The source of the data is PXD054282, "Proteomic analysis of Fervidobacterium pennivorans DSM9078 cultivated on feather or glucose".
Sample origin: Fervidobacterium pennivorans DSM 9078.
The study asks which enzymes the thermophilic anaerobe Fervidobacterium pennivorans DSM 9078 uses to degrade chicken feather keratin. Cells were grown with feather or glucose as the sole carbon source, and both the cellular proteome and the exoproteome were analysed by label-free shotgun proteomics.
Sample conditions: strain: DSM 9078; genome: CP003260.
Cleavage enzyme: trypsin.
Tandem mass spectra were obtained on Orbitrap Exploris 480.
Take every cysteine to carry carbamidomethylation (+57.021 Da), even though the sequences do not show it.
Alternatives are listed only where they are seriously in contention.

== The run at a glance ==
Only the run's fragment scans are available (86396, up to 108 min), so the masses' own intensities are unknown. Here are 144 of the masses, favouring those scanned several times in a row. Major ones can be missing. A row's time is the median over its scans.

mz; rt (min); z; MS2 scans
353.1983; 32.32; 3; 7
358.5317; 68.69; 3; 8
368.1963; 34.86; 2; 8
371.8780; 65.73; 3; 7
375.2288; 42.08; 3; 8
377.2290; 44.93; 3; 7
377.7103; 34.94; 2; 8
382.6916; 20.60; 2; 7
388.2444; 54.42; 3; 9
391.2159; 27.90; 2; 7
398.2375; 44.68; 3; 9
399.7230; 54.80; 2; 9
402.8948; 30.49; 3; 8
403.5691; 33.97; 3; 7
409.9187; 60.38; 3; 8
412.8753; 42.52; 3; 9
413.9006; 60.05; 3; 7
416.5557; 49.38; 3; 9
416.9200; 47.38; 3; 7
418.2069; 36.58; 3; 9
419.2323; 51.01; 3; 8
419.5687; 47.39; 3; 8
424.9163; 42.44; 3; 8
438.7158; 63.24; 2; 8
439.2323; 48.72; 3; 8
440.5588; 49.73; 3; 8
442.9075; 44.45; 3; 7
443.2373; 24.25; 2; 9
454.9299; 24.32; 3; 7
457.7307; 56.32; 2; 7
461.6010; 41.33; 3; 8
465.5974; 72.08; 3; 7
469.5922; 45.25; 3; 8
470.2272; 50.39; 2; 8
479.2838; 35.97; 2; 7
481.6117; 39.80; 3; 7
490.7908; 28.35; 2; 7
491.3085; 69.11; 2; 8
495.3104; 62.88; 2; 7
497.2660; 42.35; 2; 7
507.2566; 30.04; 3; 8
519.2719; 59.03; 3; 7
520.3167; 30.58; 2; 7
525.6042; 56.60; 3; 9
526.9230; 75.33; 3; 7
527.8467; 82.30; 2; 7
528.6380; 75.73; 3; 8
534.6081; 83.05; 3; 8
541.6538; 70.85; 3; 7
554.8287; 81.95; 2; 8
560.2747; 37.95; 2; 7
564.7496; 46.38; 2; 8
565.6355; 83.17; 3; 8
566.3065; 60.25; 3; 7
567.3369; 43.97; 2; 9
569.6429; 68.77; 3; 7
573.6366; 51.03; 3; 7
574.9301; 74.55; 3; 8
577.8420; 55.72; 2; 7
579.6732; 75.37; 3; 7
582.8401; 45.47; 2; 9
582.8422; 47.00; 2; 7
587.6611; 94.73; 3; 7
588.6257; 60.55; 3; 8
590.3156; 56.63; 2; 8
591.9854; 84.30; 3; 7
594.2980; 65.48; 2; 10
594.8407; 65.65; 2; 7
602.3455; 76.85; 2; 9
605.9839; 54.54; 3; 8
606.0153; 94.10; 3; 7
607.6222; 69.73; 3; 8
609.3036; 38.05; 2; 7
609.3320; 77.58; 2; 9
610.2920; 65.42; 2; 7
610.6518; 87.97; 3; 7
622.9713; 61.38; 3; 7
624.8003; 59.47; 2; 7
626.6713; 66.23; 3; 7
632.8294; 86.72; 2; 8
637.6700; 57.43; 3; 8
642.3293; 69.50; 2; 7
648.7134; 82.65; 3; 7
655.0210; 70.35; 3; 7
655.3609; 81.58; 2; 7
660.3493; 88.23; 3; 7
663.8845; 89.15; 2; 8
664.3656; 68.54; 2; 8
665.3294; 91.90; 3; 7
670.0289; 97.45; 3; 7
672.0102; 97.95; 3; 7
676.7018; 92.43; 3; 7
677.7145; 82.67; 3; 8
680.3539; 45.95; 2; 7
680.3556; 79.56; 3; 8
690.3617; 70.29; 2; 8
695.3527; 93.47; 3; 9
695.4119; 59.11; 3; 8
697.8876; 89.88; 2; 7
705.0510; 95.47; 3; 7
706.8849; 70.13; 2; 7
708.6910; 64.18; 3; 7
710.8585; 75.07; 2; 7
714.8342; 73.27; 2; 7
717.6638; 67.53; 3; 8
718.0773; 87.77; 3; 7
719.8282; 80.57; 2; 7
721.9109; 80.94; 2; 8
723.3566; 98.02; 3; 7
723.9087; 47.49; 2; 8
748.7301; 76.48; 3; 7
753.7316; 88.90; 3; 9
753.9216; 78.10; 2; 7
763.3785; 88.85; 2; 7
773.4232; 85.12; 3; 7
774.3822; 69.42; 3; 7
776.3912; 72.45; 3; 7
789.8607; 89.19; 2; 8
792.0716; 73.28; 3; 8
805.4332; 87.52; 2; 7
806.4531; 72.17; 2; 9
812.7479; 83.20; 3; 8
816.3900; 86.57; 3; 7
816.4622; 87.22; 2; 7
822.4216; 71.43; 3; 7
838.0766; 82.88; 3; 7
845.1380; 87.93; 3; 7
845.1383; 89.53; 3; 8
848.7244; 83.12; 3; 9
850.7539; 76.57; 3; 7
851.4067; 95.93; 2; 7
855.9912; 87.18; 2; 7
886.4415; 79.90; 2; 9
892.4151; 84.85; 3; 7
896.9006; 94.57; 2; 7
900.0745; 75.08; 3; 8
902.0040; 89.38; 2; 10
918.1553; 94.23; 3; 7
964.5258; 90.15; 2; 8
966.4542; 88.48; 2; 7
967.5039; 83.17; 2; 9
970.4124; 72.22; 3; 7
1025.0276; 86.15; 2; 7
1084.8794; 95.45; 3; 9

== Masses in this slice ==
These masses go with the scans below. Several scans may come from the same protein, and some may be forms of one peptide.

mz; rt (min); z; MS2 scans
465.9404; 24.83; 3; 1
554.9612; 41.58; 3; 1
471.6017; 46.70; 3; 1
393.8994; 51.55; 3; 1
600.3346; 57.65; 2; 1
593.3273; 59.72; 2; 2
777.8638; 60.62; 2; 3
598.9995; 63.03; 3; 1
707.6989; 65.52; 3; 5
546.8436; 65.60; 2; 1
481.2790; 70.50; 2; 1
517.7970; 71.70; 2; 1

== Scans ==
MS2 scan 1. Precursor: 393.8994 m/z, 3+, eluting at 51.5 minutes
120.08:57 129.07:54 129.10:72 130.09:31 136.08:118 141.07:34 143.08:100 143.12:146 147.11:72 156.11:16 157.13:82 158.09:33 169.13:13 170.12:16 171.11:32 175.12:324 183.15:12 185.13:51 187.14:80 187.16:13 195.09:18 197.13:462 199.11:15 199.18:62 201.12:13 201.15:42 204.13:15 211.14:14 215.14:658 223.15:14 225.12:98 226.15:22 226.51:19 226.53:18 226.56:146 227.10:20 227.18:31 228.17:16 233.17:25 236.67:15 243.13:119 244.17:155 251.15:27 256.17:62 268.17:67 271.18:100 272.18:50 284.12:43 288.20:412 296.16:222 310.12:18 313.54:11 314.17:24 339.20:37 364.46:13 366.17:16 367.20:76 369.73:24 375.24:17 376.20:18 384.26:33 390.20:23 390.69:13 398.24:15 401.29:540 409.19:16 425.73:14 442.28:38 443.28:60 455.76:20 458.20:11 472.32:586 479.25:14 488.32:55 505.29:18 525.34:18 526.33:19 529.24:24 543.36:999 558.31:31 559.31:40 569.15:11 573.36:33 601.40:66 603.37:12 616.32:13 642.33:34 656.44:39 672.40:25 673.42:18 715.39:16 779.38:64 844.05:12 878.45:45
Top hit: GIVDGHIILSR, probability 0.80; else GIVDGHIISLR, probability 0.05
Ions assigned, taking the likeliest candidate:
- 143.12: a2
- 158.09: y1-NH3
- 171.11: b2
- 175.12: y1
- 367.20: b4-H2O
- 369.73: y6++
- 375.24: y3
- 398.24: y7++
- 455.76: y8++
- 488.32: y4
- 505.29: y9++
- 601.40: y5

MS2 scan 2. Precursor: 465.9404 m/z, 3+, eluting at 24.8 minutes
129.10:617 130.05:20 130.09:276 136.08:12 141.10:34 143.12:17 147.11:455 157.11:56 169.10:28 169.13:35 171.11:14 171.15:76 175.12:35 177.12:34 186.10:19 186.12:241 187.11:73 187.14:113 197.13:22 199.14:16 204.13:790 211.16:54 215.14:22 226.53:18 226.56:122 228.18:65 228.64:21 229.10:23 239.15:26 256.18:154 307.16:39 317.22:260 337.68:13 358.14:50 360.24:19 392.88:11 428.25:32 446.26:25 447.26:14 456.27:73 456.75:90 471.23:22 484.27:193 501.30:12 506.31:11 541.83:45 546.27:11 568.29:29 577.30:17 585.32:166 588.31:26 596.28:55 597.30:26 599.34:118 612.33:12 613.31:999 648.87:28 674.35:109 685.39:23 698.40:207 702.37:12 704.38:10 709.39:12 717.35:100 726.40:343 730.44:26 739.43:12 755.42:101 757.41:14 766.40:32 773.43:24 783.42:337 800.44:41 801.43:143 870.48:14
Top hit: VVDALGRPIDGKR, probability 0.80
Ions assigned:
- 157.11: y1-H2O
- 171.15: a2
- 175.12: y1
- 199.14: b2
- 360.24: y3
- 506.31: y9++
- 541.83: y10++
- 599.34: y11++
- 648.87: y12++
- 685.39: y6
- 698.40: prec++
Probably mixed in: RVPMELGK (2+), giving y1 147.11, y2 204.13, b2 256.18, y3 317.22, y4 446.26, b4 484.27, y5 577.30, b5 613.31, y6 674.35, b6 726.40, y7 773.43, b7 783.42

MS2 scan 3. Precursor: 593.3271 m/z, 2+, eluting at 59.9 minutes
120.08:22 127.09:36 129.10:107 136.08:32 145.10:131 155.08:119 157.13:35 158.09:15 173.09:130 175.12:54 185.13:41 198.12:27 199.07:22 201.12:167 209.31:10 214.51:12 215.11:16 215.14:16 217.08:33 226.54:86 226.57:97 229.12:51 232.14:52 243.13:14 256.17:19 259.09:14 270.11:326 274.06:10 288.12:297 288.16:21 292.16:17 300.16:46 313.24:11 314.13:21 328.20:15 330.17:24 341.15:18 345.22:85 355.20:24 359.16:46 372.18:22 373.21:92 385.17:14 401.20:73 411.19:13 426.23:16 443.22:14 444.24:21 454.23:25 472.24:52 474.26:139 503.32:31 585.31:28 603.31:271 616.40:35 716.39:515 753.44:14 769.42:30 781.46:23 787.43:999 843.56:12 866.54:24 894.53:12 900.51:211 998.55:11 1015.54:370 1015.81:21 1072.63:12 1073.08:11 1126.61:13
Top hit: TVSVPVGEELR, probability 0.35
Ions assigned:
- 158.09: y1-NH3
- 175.12: y1
- 201.12: b2
- 288.16: b3
- 585.31: y5-H2O
- 603.31: y5
- 769.42: b8
Probably mixed in: ATDIALEELGR (2+), giving b2 173.09, y2 232.14, b3 288.12, y3 345.22, b4 401.20, b5 472.24, y6 716.39, y7 787.43, y8 900.51, y9 1015.54

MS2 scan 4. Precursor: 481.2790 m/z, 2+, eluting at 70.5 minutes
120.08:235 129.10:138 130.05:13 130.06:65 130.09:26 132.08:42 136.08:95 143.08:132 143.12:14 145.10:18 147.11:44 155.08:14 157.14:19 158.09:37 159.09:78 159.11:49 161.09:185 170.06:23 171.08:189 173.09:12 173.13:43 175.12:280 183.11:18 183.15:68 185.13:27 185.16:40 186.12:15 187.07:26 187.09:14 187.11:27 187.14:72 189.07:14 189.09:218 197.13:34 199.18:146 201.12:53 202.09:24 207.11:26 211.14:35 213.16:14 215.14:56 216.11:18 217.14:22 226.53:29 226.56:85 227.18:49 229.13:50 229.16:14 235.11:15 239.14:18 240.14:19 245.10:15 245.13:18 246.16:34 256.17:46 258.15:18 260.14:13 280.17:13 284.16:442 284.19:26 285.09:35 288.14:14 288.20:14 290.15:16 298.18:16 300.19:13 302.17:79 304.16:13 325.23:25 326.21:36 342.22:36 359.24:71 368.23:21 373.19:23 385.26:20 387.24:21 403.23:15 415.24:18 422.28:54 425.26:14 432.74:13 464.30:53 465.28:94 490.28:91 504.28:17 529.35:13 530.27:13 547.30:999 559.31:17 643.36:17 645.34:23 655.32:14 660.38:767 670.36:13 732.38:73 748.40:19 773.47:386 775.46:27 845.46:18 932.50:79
Top hit: STLLGMIAR, probability 0.99
Ions assigned:
- 157.14: internal IA-CO
- 158.09: y1-NH3
- 161.09: a2
- 171.08: b2-H2O
- 175.12: y1
- 185.13: internal IA
- 187.14: internal TL-CO
- 189.07: internal GM
- 189.09: b2
- 197.13: internal TL-H2O
- 199.18: internal LL-CO
- 215.14: internal TL
- 217.14: internal MI-CO
- 227.18: internal LL
- 229.13: y2-NH3
- 245.13: internal MI
- 246.16: y2
- 284.16: b3-H2O
- 302.17: b3
- 342.22: y3-NH3
- 359.24: y3
- 490.28: y4
- 547.30: y5
- 643.36: y6-NH3
- 660.38: y6
- 773.47: y7

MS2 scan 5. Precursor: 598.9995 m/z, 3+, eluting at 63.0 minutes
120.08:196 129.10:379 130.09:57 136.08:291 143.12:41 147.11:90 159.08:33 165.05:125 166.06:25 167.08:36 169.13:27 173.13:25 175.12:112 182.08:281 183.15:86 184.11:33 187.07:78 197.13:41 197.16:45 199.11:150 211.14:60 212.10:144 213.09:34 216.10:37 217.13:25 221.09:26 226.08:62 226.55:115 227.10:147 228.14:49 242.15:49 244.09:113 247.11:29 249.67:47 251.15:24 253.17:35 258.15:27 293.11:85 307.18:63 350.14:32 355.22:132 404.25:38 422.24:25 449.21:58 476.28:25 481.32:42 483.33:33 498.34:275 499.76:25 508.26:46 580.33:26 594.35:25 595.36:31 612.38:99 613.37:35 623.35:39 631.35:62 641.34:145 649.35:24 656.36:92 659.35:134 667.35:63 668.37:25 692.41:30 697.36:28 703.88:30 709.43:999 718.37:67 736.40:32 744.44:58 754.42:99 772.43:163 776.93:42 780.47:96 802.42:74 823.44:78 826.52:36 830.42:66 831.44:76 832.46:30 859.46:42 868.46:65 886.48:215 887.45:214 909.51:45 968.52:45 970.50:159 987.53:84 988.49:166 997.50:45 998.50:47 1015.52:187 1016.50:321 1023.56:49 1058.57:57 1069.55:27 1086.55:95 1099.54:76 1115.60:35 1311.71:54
Top hit: EYRPIINEAPNPLIR, probability 0.99
Ions assigned:
- 136.08: Imm-Y
- 175.12: y1
- 183.15: internal PI-CO
- 184.11: internal PN-CO
- 211.14: internal PI
- 212.10: internal PN
- 216.10: internal NE-CO
- 226.08: internal NE-H2O
- 228.14: internal IN
- 244.09: internal NE
- 249.67: y4++
- 293.11: b2
- 355.22: y6++
- 422.24: internal PNPL
- 449.21: b3
- 498.34: y4
- 508.26: b8++
- 595.36: y5-NH3
- 612.38: y5
- 631.35: a5
- 641.34: b5-H2O
- 659.35: b5
- 692.41: y6-NH3
- 709.43: y6
- 744.44: a6
- 754.42: b6-H2O
- 772.43: b6
- 780.47: y7
- 802.42: b14-NH3++
- 868.46: b7-H2O
- 886.48: b7
- 909.51: y8
- 987.53: a8
- 997.50: b8-H2O
- 998.50: b8-H2O isotope
- 1015.52: b8
- 1023.56: y9
- 1086.55: b9
Probably mixed in: KIAGIPVFHISELNQK (3+), giving y1 147.11, b5 483.33, y6 718.37, b8 826.52, y8 968.52, y11 1311.71

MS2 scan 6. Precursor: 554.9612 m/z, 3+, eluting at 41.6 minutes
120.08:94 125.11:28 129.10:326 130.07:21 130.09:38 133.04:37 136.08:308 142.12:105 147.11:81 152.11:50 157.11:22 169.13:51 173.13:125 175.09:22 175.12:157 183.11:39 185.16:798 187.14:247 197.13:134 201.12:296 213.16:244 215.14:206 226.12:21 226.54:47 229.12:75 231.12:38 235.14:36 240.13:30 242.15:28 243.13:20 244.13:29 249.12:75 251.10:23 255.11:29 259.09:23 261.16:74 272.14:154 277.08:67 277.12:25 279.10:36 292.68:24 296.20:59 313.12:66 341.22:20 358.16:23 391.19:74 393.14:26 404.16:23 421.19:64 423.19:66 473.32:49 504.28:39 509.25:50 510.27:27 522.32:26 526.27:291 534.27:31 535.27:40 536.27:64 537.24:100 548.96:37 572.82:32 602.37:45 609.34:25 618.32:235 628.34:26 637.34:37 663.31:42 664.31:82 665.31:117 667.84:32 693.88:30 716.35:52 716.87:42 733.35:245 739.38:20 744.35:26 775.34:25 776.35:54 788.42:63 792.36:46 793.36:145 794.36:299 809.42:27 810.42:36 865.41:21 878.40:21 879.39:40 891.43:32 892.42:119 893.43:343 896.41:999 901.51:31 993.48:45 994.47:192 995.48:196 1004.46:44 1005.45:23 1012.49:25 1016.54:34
Top hit: EFIEKDLGEEGLKR, probability 0.90
Ions assigned:
- 120.08: Imm-F
- 157.11: y1-H2O
- 175.12: y1
- 249.12: a2
- 277.12: b2
- 292.68: y5-H2O++
- 473.32: y4
- 548.96: prec-H2O+++
- 572.82: y10++
- 602.37: y5
- 628.34: y11-H2O++
- 637.34: y11++
- 693.88: y12++
- 744.35: b6-H2O
- 788.42: y7
- 901.51: y8
- 1016.54: y9

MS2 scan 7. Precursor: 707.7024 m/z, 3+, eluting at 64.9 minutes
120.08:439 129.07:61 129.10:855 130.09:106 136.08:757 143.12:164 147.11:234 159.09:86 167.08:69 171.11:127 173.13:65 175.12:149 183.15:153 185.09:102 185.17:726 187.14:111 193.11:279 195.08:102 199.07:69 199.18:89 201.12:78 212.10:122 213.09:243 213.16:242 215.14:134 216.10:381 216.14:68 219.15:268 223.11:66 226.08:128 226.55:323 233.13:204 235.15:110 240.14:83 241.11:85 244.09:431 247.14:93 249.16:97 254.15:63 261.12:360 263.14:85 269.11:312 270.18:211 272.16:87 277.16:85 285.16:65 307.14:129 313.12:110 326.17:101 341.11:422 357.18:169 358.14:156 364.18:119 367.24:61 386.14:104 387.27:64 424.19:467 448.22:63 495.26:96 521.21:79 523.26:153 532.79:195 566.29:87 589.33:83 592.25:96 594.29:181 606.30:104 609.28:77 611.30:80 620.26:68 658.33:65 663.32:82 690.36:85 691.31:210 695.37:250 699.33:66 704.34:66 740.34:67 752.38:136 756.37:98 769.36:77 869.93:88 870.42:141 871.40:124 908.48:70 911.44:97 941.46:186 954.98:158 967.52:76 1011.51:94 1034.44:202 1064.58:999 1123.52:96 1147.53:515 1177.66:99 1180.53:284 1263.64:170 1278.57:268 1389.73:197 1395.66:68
Top hit: VIGLTIESKGPDAAYGELCK, probability 0.99
Ions assigned:
- 129.10: y1-H2O
- 130.09: y1-NH3
- 136.08: Imm-Y
- 147.11: y1
- 185.17: a2
- 213.16: b2
- 270.18: b3
- 307.14: y2
- 606.30: y5
- 769.36: y6
- 869.93: y16++
- 911.44: y8
- 954.98: y18++
- 1011.51: y19++
- 1123.52: y10
- 1180.53: y11
- 1395.66: y13
Probably mixed in: HMLYMEWYSR (2+), giving y1 175.12, b2 269.11, y4 611.30, y5 740.34, y7 1034.44, y8 1147.53, y9 1278.57

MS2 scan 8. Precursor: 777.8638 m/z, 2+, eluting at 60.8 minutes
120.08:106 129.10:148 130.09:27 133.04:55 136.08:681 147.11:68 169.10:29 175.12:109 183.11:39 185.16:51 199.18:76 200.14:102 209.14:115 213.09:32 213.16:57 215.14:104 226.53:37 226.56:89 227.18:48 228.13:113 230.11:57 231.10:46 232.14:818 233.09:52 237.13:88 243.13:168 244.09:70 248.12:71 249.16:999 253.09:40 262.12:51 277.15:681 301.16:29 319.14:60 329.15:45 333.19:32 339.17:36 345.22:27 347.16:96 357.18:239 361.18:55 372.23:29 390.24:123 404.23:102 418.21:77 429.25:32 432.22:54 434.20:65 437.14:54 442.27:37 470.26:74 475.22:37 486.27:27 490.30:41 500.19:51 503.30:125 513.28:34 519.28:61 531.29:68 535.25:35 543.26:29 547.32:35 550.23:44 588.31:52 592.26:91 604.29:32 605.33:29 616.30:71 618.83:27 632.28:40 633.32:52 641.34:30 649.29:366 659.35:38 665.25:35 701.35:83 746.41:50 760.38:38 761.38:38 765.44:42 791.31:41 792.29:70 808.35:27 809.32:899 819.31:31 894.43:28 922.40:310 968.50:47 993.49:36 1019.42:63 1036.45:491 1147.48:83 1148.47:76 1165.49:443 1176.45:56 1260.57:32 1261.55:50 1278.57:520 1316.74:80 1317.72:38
Top hit: none found

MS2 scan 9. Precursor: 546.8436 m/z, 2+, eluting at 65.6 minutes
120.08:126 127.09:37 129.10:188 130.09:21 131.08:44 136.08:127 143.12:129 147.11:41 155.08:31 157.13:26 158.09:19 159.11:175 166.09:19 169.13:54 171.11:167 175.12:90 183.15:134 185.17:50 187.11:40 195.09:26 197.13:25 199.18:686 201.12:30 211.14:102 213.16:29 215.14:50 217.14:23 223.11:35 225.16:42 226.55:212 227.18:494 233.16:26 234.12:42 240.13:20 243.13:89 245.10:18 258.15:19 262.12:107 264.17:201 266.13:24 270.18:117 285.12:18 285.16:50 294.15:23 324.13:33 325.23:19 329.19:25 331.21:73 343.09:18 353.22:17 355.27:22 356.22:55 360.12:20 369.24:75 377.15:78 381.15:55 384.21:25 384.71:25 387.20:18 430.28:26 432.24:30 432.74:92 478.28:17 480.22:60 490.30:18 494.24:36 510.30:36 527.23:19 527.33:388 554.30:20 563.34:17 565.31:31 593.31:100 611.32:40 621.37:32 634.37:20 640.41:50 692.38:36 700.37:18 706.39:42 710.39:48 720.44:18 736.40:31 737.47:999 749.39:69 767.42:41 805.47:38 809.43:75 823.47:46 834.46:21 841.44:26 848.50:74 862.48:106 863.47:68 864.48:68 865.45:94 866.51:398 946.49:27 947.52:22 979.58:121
Top hit: ILEPLPVGVR, probability 0.99
Ions assigned:
- 158.09: y1-NH3
- 169.13: internal PV-CO
- 175.12: y1
- 183.15: internal PL-CO
- 197.13: internal PV
- 199.18: a2
- 211.14: internal PL
- 215.14: internal LE-CO
- 227.18: b2
- 243.13: internal LE
- 264.17: y5++
- 331.21: y3
- 353.22: internal PVGV
- 356.22: b3
- 369.24: y7++
- 430.28: y4
- 490.30: y9++
- 510.30: y5-NH3
- 527.33: y5
- 640.41: y6
- 720.44: y7-NH3
- 737.47: y7
- 848.50: y8-H2O
- 866.51: y8

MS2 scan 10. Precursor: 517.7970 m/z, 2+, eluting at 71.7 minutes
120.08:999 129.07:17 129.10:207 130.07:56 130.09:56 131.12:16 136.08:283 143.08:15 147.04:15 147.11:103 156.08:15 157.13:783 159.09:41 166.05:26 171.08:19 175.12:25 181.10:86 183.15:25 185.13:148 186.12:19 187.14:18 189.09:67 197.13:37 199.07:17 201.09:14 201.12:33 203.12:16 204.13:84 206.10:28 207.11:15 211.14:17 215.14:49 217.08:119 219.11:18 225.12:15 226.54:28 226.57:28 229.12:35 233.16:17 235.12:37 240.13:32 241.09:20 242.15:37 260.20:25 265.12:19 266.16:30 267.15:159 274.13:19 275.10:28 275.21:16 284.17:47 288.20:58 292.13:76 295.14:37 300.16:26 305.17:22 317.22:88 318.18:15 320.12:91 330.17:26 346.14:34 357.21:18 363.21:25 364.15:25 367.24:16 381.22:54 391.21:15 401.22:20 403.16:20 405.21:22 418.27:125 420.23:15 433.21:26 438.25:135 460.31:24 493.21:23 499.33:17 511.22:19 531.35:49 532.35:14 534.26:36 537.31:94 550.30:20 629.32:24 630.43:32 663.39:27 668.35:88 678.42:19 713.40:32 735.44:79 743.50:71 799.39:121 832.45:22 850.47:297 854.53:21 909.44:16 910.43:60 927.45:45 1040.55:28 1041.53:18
Top hit: AIDGFITLGK, probability 0.99
Ions assigned:
- 120.08: Imm-F
- 129.10: y1-H2O
- 130.09: y1-NH3
- 147.11: y1
- 157.13: a2
- 185.13: b2
- 186.12: y2-H2O
- 187.14: internal IT-CO
- 197.13: internal IT-H2O
- 201.12: internal ID-CO
- 204.13: y2
- 215.14: internal IT
- 229.12: internal ID
- 300.16: b3
- 317.22: y3
- 318.18: internal GFI
- 320.12: internal DGF
- 418.27: y4
- 433.21: internal IDGF
- 531.35: y5
- 678.42: y6
- 735.44: y7
- 832.45: y8-H2O
- 850.47: y8
Probably mixed in: FFSEIQMMVGPHK (3+), giving y2 284.17, b2 295.14, y3 381.22, y4 438.25, b4 511.22, y5 537.31, y6 668.35, y7 799.39, y8 927.45

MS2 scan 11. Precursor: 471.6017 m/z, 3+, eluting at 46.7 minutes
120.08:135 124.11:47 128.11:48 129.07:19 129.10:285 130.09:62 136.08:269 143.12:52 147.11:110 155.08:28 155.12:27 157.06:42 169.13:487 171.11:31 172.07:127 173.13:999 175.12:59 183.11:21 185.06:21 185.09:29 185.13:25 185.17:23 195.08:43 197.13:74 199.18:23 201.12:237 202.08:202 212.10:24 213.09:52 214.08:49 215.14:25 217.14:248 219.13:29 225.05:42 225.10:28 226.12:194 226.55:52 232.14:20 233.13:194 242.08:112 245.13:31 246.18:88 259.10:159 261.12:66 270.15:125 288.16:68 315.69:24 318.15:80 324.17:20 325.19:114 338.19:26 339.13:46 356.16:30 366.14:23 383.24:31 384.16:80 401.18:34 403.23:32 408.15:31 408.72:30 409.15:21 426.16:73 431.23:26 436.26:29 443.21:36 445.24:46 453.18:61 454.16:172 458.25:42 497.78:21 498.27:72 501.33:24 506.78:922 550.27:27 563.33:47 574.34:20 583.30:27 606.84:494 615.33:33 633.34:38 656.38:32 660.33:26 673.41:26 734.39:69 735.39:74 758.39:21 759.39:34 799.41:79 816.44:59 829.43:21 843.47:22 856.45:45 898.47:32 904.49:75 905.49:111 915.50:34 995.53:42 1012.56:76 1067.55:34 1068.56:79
Top hit: TVSIPVGEELRGR, probability 0.99
Ions assigned:
- 173.13: a2
- 175.12: y1
- 183.11: b2-H2O
- 201.12: b2
- 232.14: y2
- 270.15: b3-H2O
- 288.16: b3
- 315.69: y5++
- 408.72: y7++
- 458.25: y8++
- 497.78: y9-H2O++
- 498.27: y9-NH3++
- 501.33: y4
- 506.78: y9++
- 563.33: y10++
- 606.84: y11++
- 656.38: y12++
- 799.41: y7-NH3
- 816.44: y7
- 898.47: y8-NH3
- 915.50: y8
- 995.53: y9-NH3
- 1012.56: y9
Probably mixed in: IMPYGITYSHVK (3+), giving y1 147.11, b2 245.13, y2 246.18, y3 383.24, y5 633.34, y6 734.39, y8 904.49, y9 1067.55

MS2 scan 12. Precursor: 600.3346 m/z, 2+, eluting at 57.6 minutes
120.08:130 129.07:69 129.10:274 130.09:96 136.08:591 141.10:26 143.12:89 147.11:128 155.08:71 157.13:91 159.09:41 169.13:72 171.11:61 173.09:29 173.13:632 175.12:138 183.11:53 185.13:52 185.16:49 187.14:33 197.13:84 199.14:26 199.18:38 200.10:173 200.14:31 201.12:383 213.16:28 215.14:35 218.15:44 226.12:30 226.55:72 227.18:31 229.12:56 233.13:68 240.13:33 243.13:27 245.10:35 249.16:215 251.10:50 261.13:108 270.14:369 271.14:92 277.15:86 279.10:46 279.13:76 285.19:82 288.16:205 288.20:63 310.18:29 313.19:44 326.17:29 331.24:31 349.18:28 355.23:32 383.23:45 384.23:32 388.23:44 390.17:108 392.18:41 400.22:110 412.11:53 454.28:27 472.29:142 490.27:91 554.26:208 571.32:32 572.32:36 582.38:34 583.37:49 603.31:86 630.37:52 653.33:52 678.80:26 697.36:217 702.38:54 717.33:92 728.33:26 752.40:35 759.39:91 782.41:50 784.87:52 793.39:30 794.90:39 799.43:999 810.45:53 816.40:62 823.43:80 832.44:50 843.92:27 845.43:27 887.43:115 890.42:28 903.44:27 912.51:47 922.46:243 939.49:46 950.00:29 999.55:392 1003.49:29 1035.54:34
Relative to scan 11, this peptide measures about 213.13 Da lighter. Recurring here: that scan's b2, b3 and y1. Moved by the same mass, divided by the ion's charge: scan 11's y4 to 288.20 (y2 here), y7 to 603.31 (y5 here), y8 to 702.38 (y6 here), y9 to 799.43 (y7 here), y9++ to 400.22 (y7++ here).
Top hit: TVSIPVGEELR, probability 0.99
Ions assigned:
- 173.13: a2
- 175.12: y1
- 183.11: b2-H2O
- 201.12: b2
- 270.14: b3-H2O
- 288.16: b3
- 288.20: y2
- 400.22: y7++
- 603.31: y5
- 702.38: y6
- 782.41: y7-NH3
- 799.43: y7
- 912.51: y8
- 999.55: y9
Probably mixed in: AGAIAVYPM[Oxidation]YK (2+), giving b2 129.07, y1 147.11, b3 200.10, y2 310.18, b4 313.19, b5 384.23, y4 554.26, y5 717.33, y6 816.40, y7 887.43

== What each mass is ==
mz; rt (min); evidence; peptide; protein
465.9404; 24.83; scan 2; VVDALGRPIDGKR (uncertain); Type III secretion system ATPase, FliI/YscN (H9UAT7), if the peptide is right
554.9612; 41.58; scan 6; EFIEKDLGEEGLKR; Type III secretion system ATPase, FliI/YscN (H9UAT7)
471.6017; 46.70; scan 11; TVSIPVGEELRGR; Type III secretion system ATPase, FliI/YscN (H9UAT7)
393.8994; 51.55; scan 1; GIVDGHIILSR (uncertain); Type III secretion system ATPase, FliI/YscN (H9UAT7), if the peptide is right
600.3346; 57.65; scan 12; TVSIPVGEELR; Type III secretion system ATPase, FliI/YscN (H9UAT7)
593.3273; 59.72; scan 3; TVSVPVGEELR (only a guess); a variant or close relative of Type III secretion system ATPase, FliI/YscN (H9UAT7), if the peptide is right
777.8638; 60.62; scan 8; no label; -
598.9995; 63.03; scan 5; EYRPIINEAPNPLIR; Type III secretion system ATPase, FliI/YscN (H9UAT7)
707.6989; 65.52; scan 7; VIGLTIESKGPDAAYGELCK; Type III secretion system ATPase, FliI/YscN (H9UAT7)
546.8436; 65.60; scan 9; ILEPLPVGVR; Type III secretion system ATPase, FliI/YscN (H9UAT7)
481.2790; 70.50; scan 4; STLLGMIAR; Type III secretion system ATPase, FliI/YscN (H9UAT7)
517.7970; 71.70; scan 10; AIDGFITLGK; Type III secretion system ATPase, FliI/YscN (H9UAT7)

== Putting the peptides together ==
- Scans 4, 5, 6, 7, 9, 10, 11 and 12: 8 peptides of Type III secretion system ATPase, FliI/YscN (Ferpe_0492, H9UAT7). These scans cover residues 39-58, 101-113, 131-145, 148-167, 182-190 and 211-224 of its 447 residues. Scans 1, 2 and 3 may belong here too.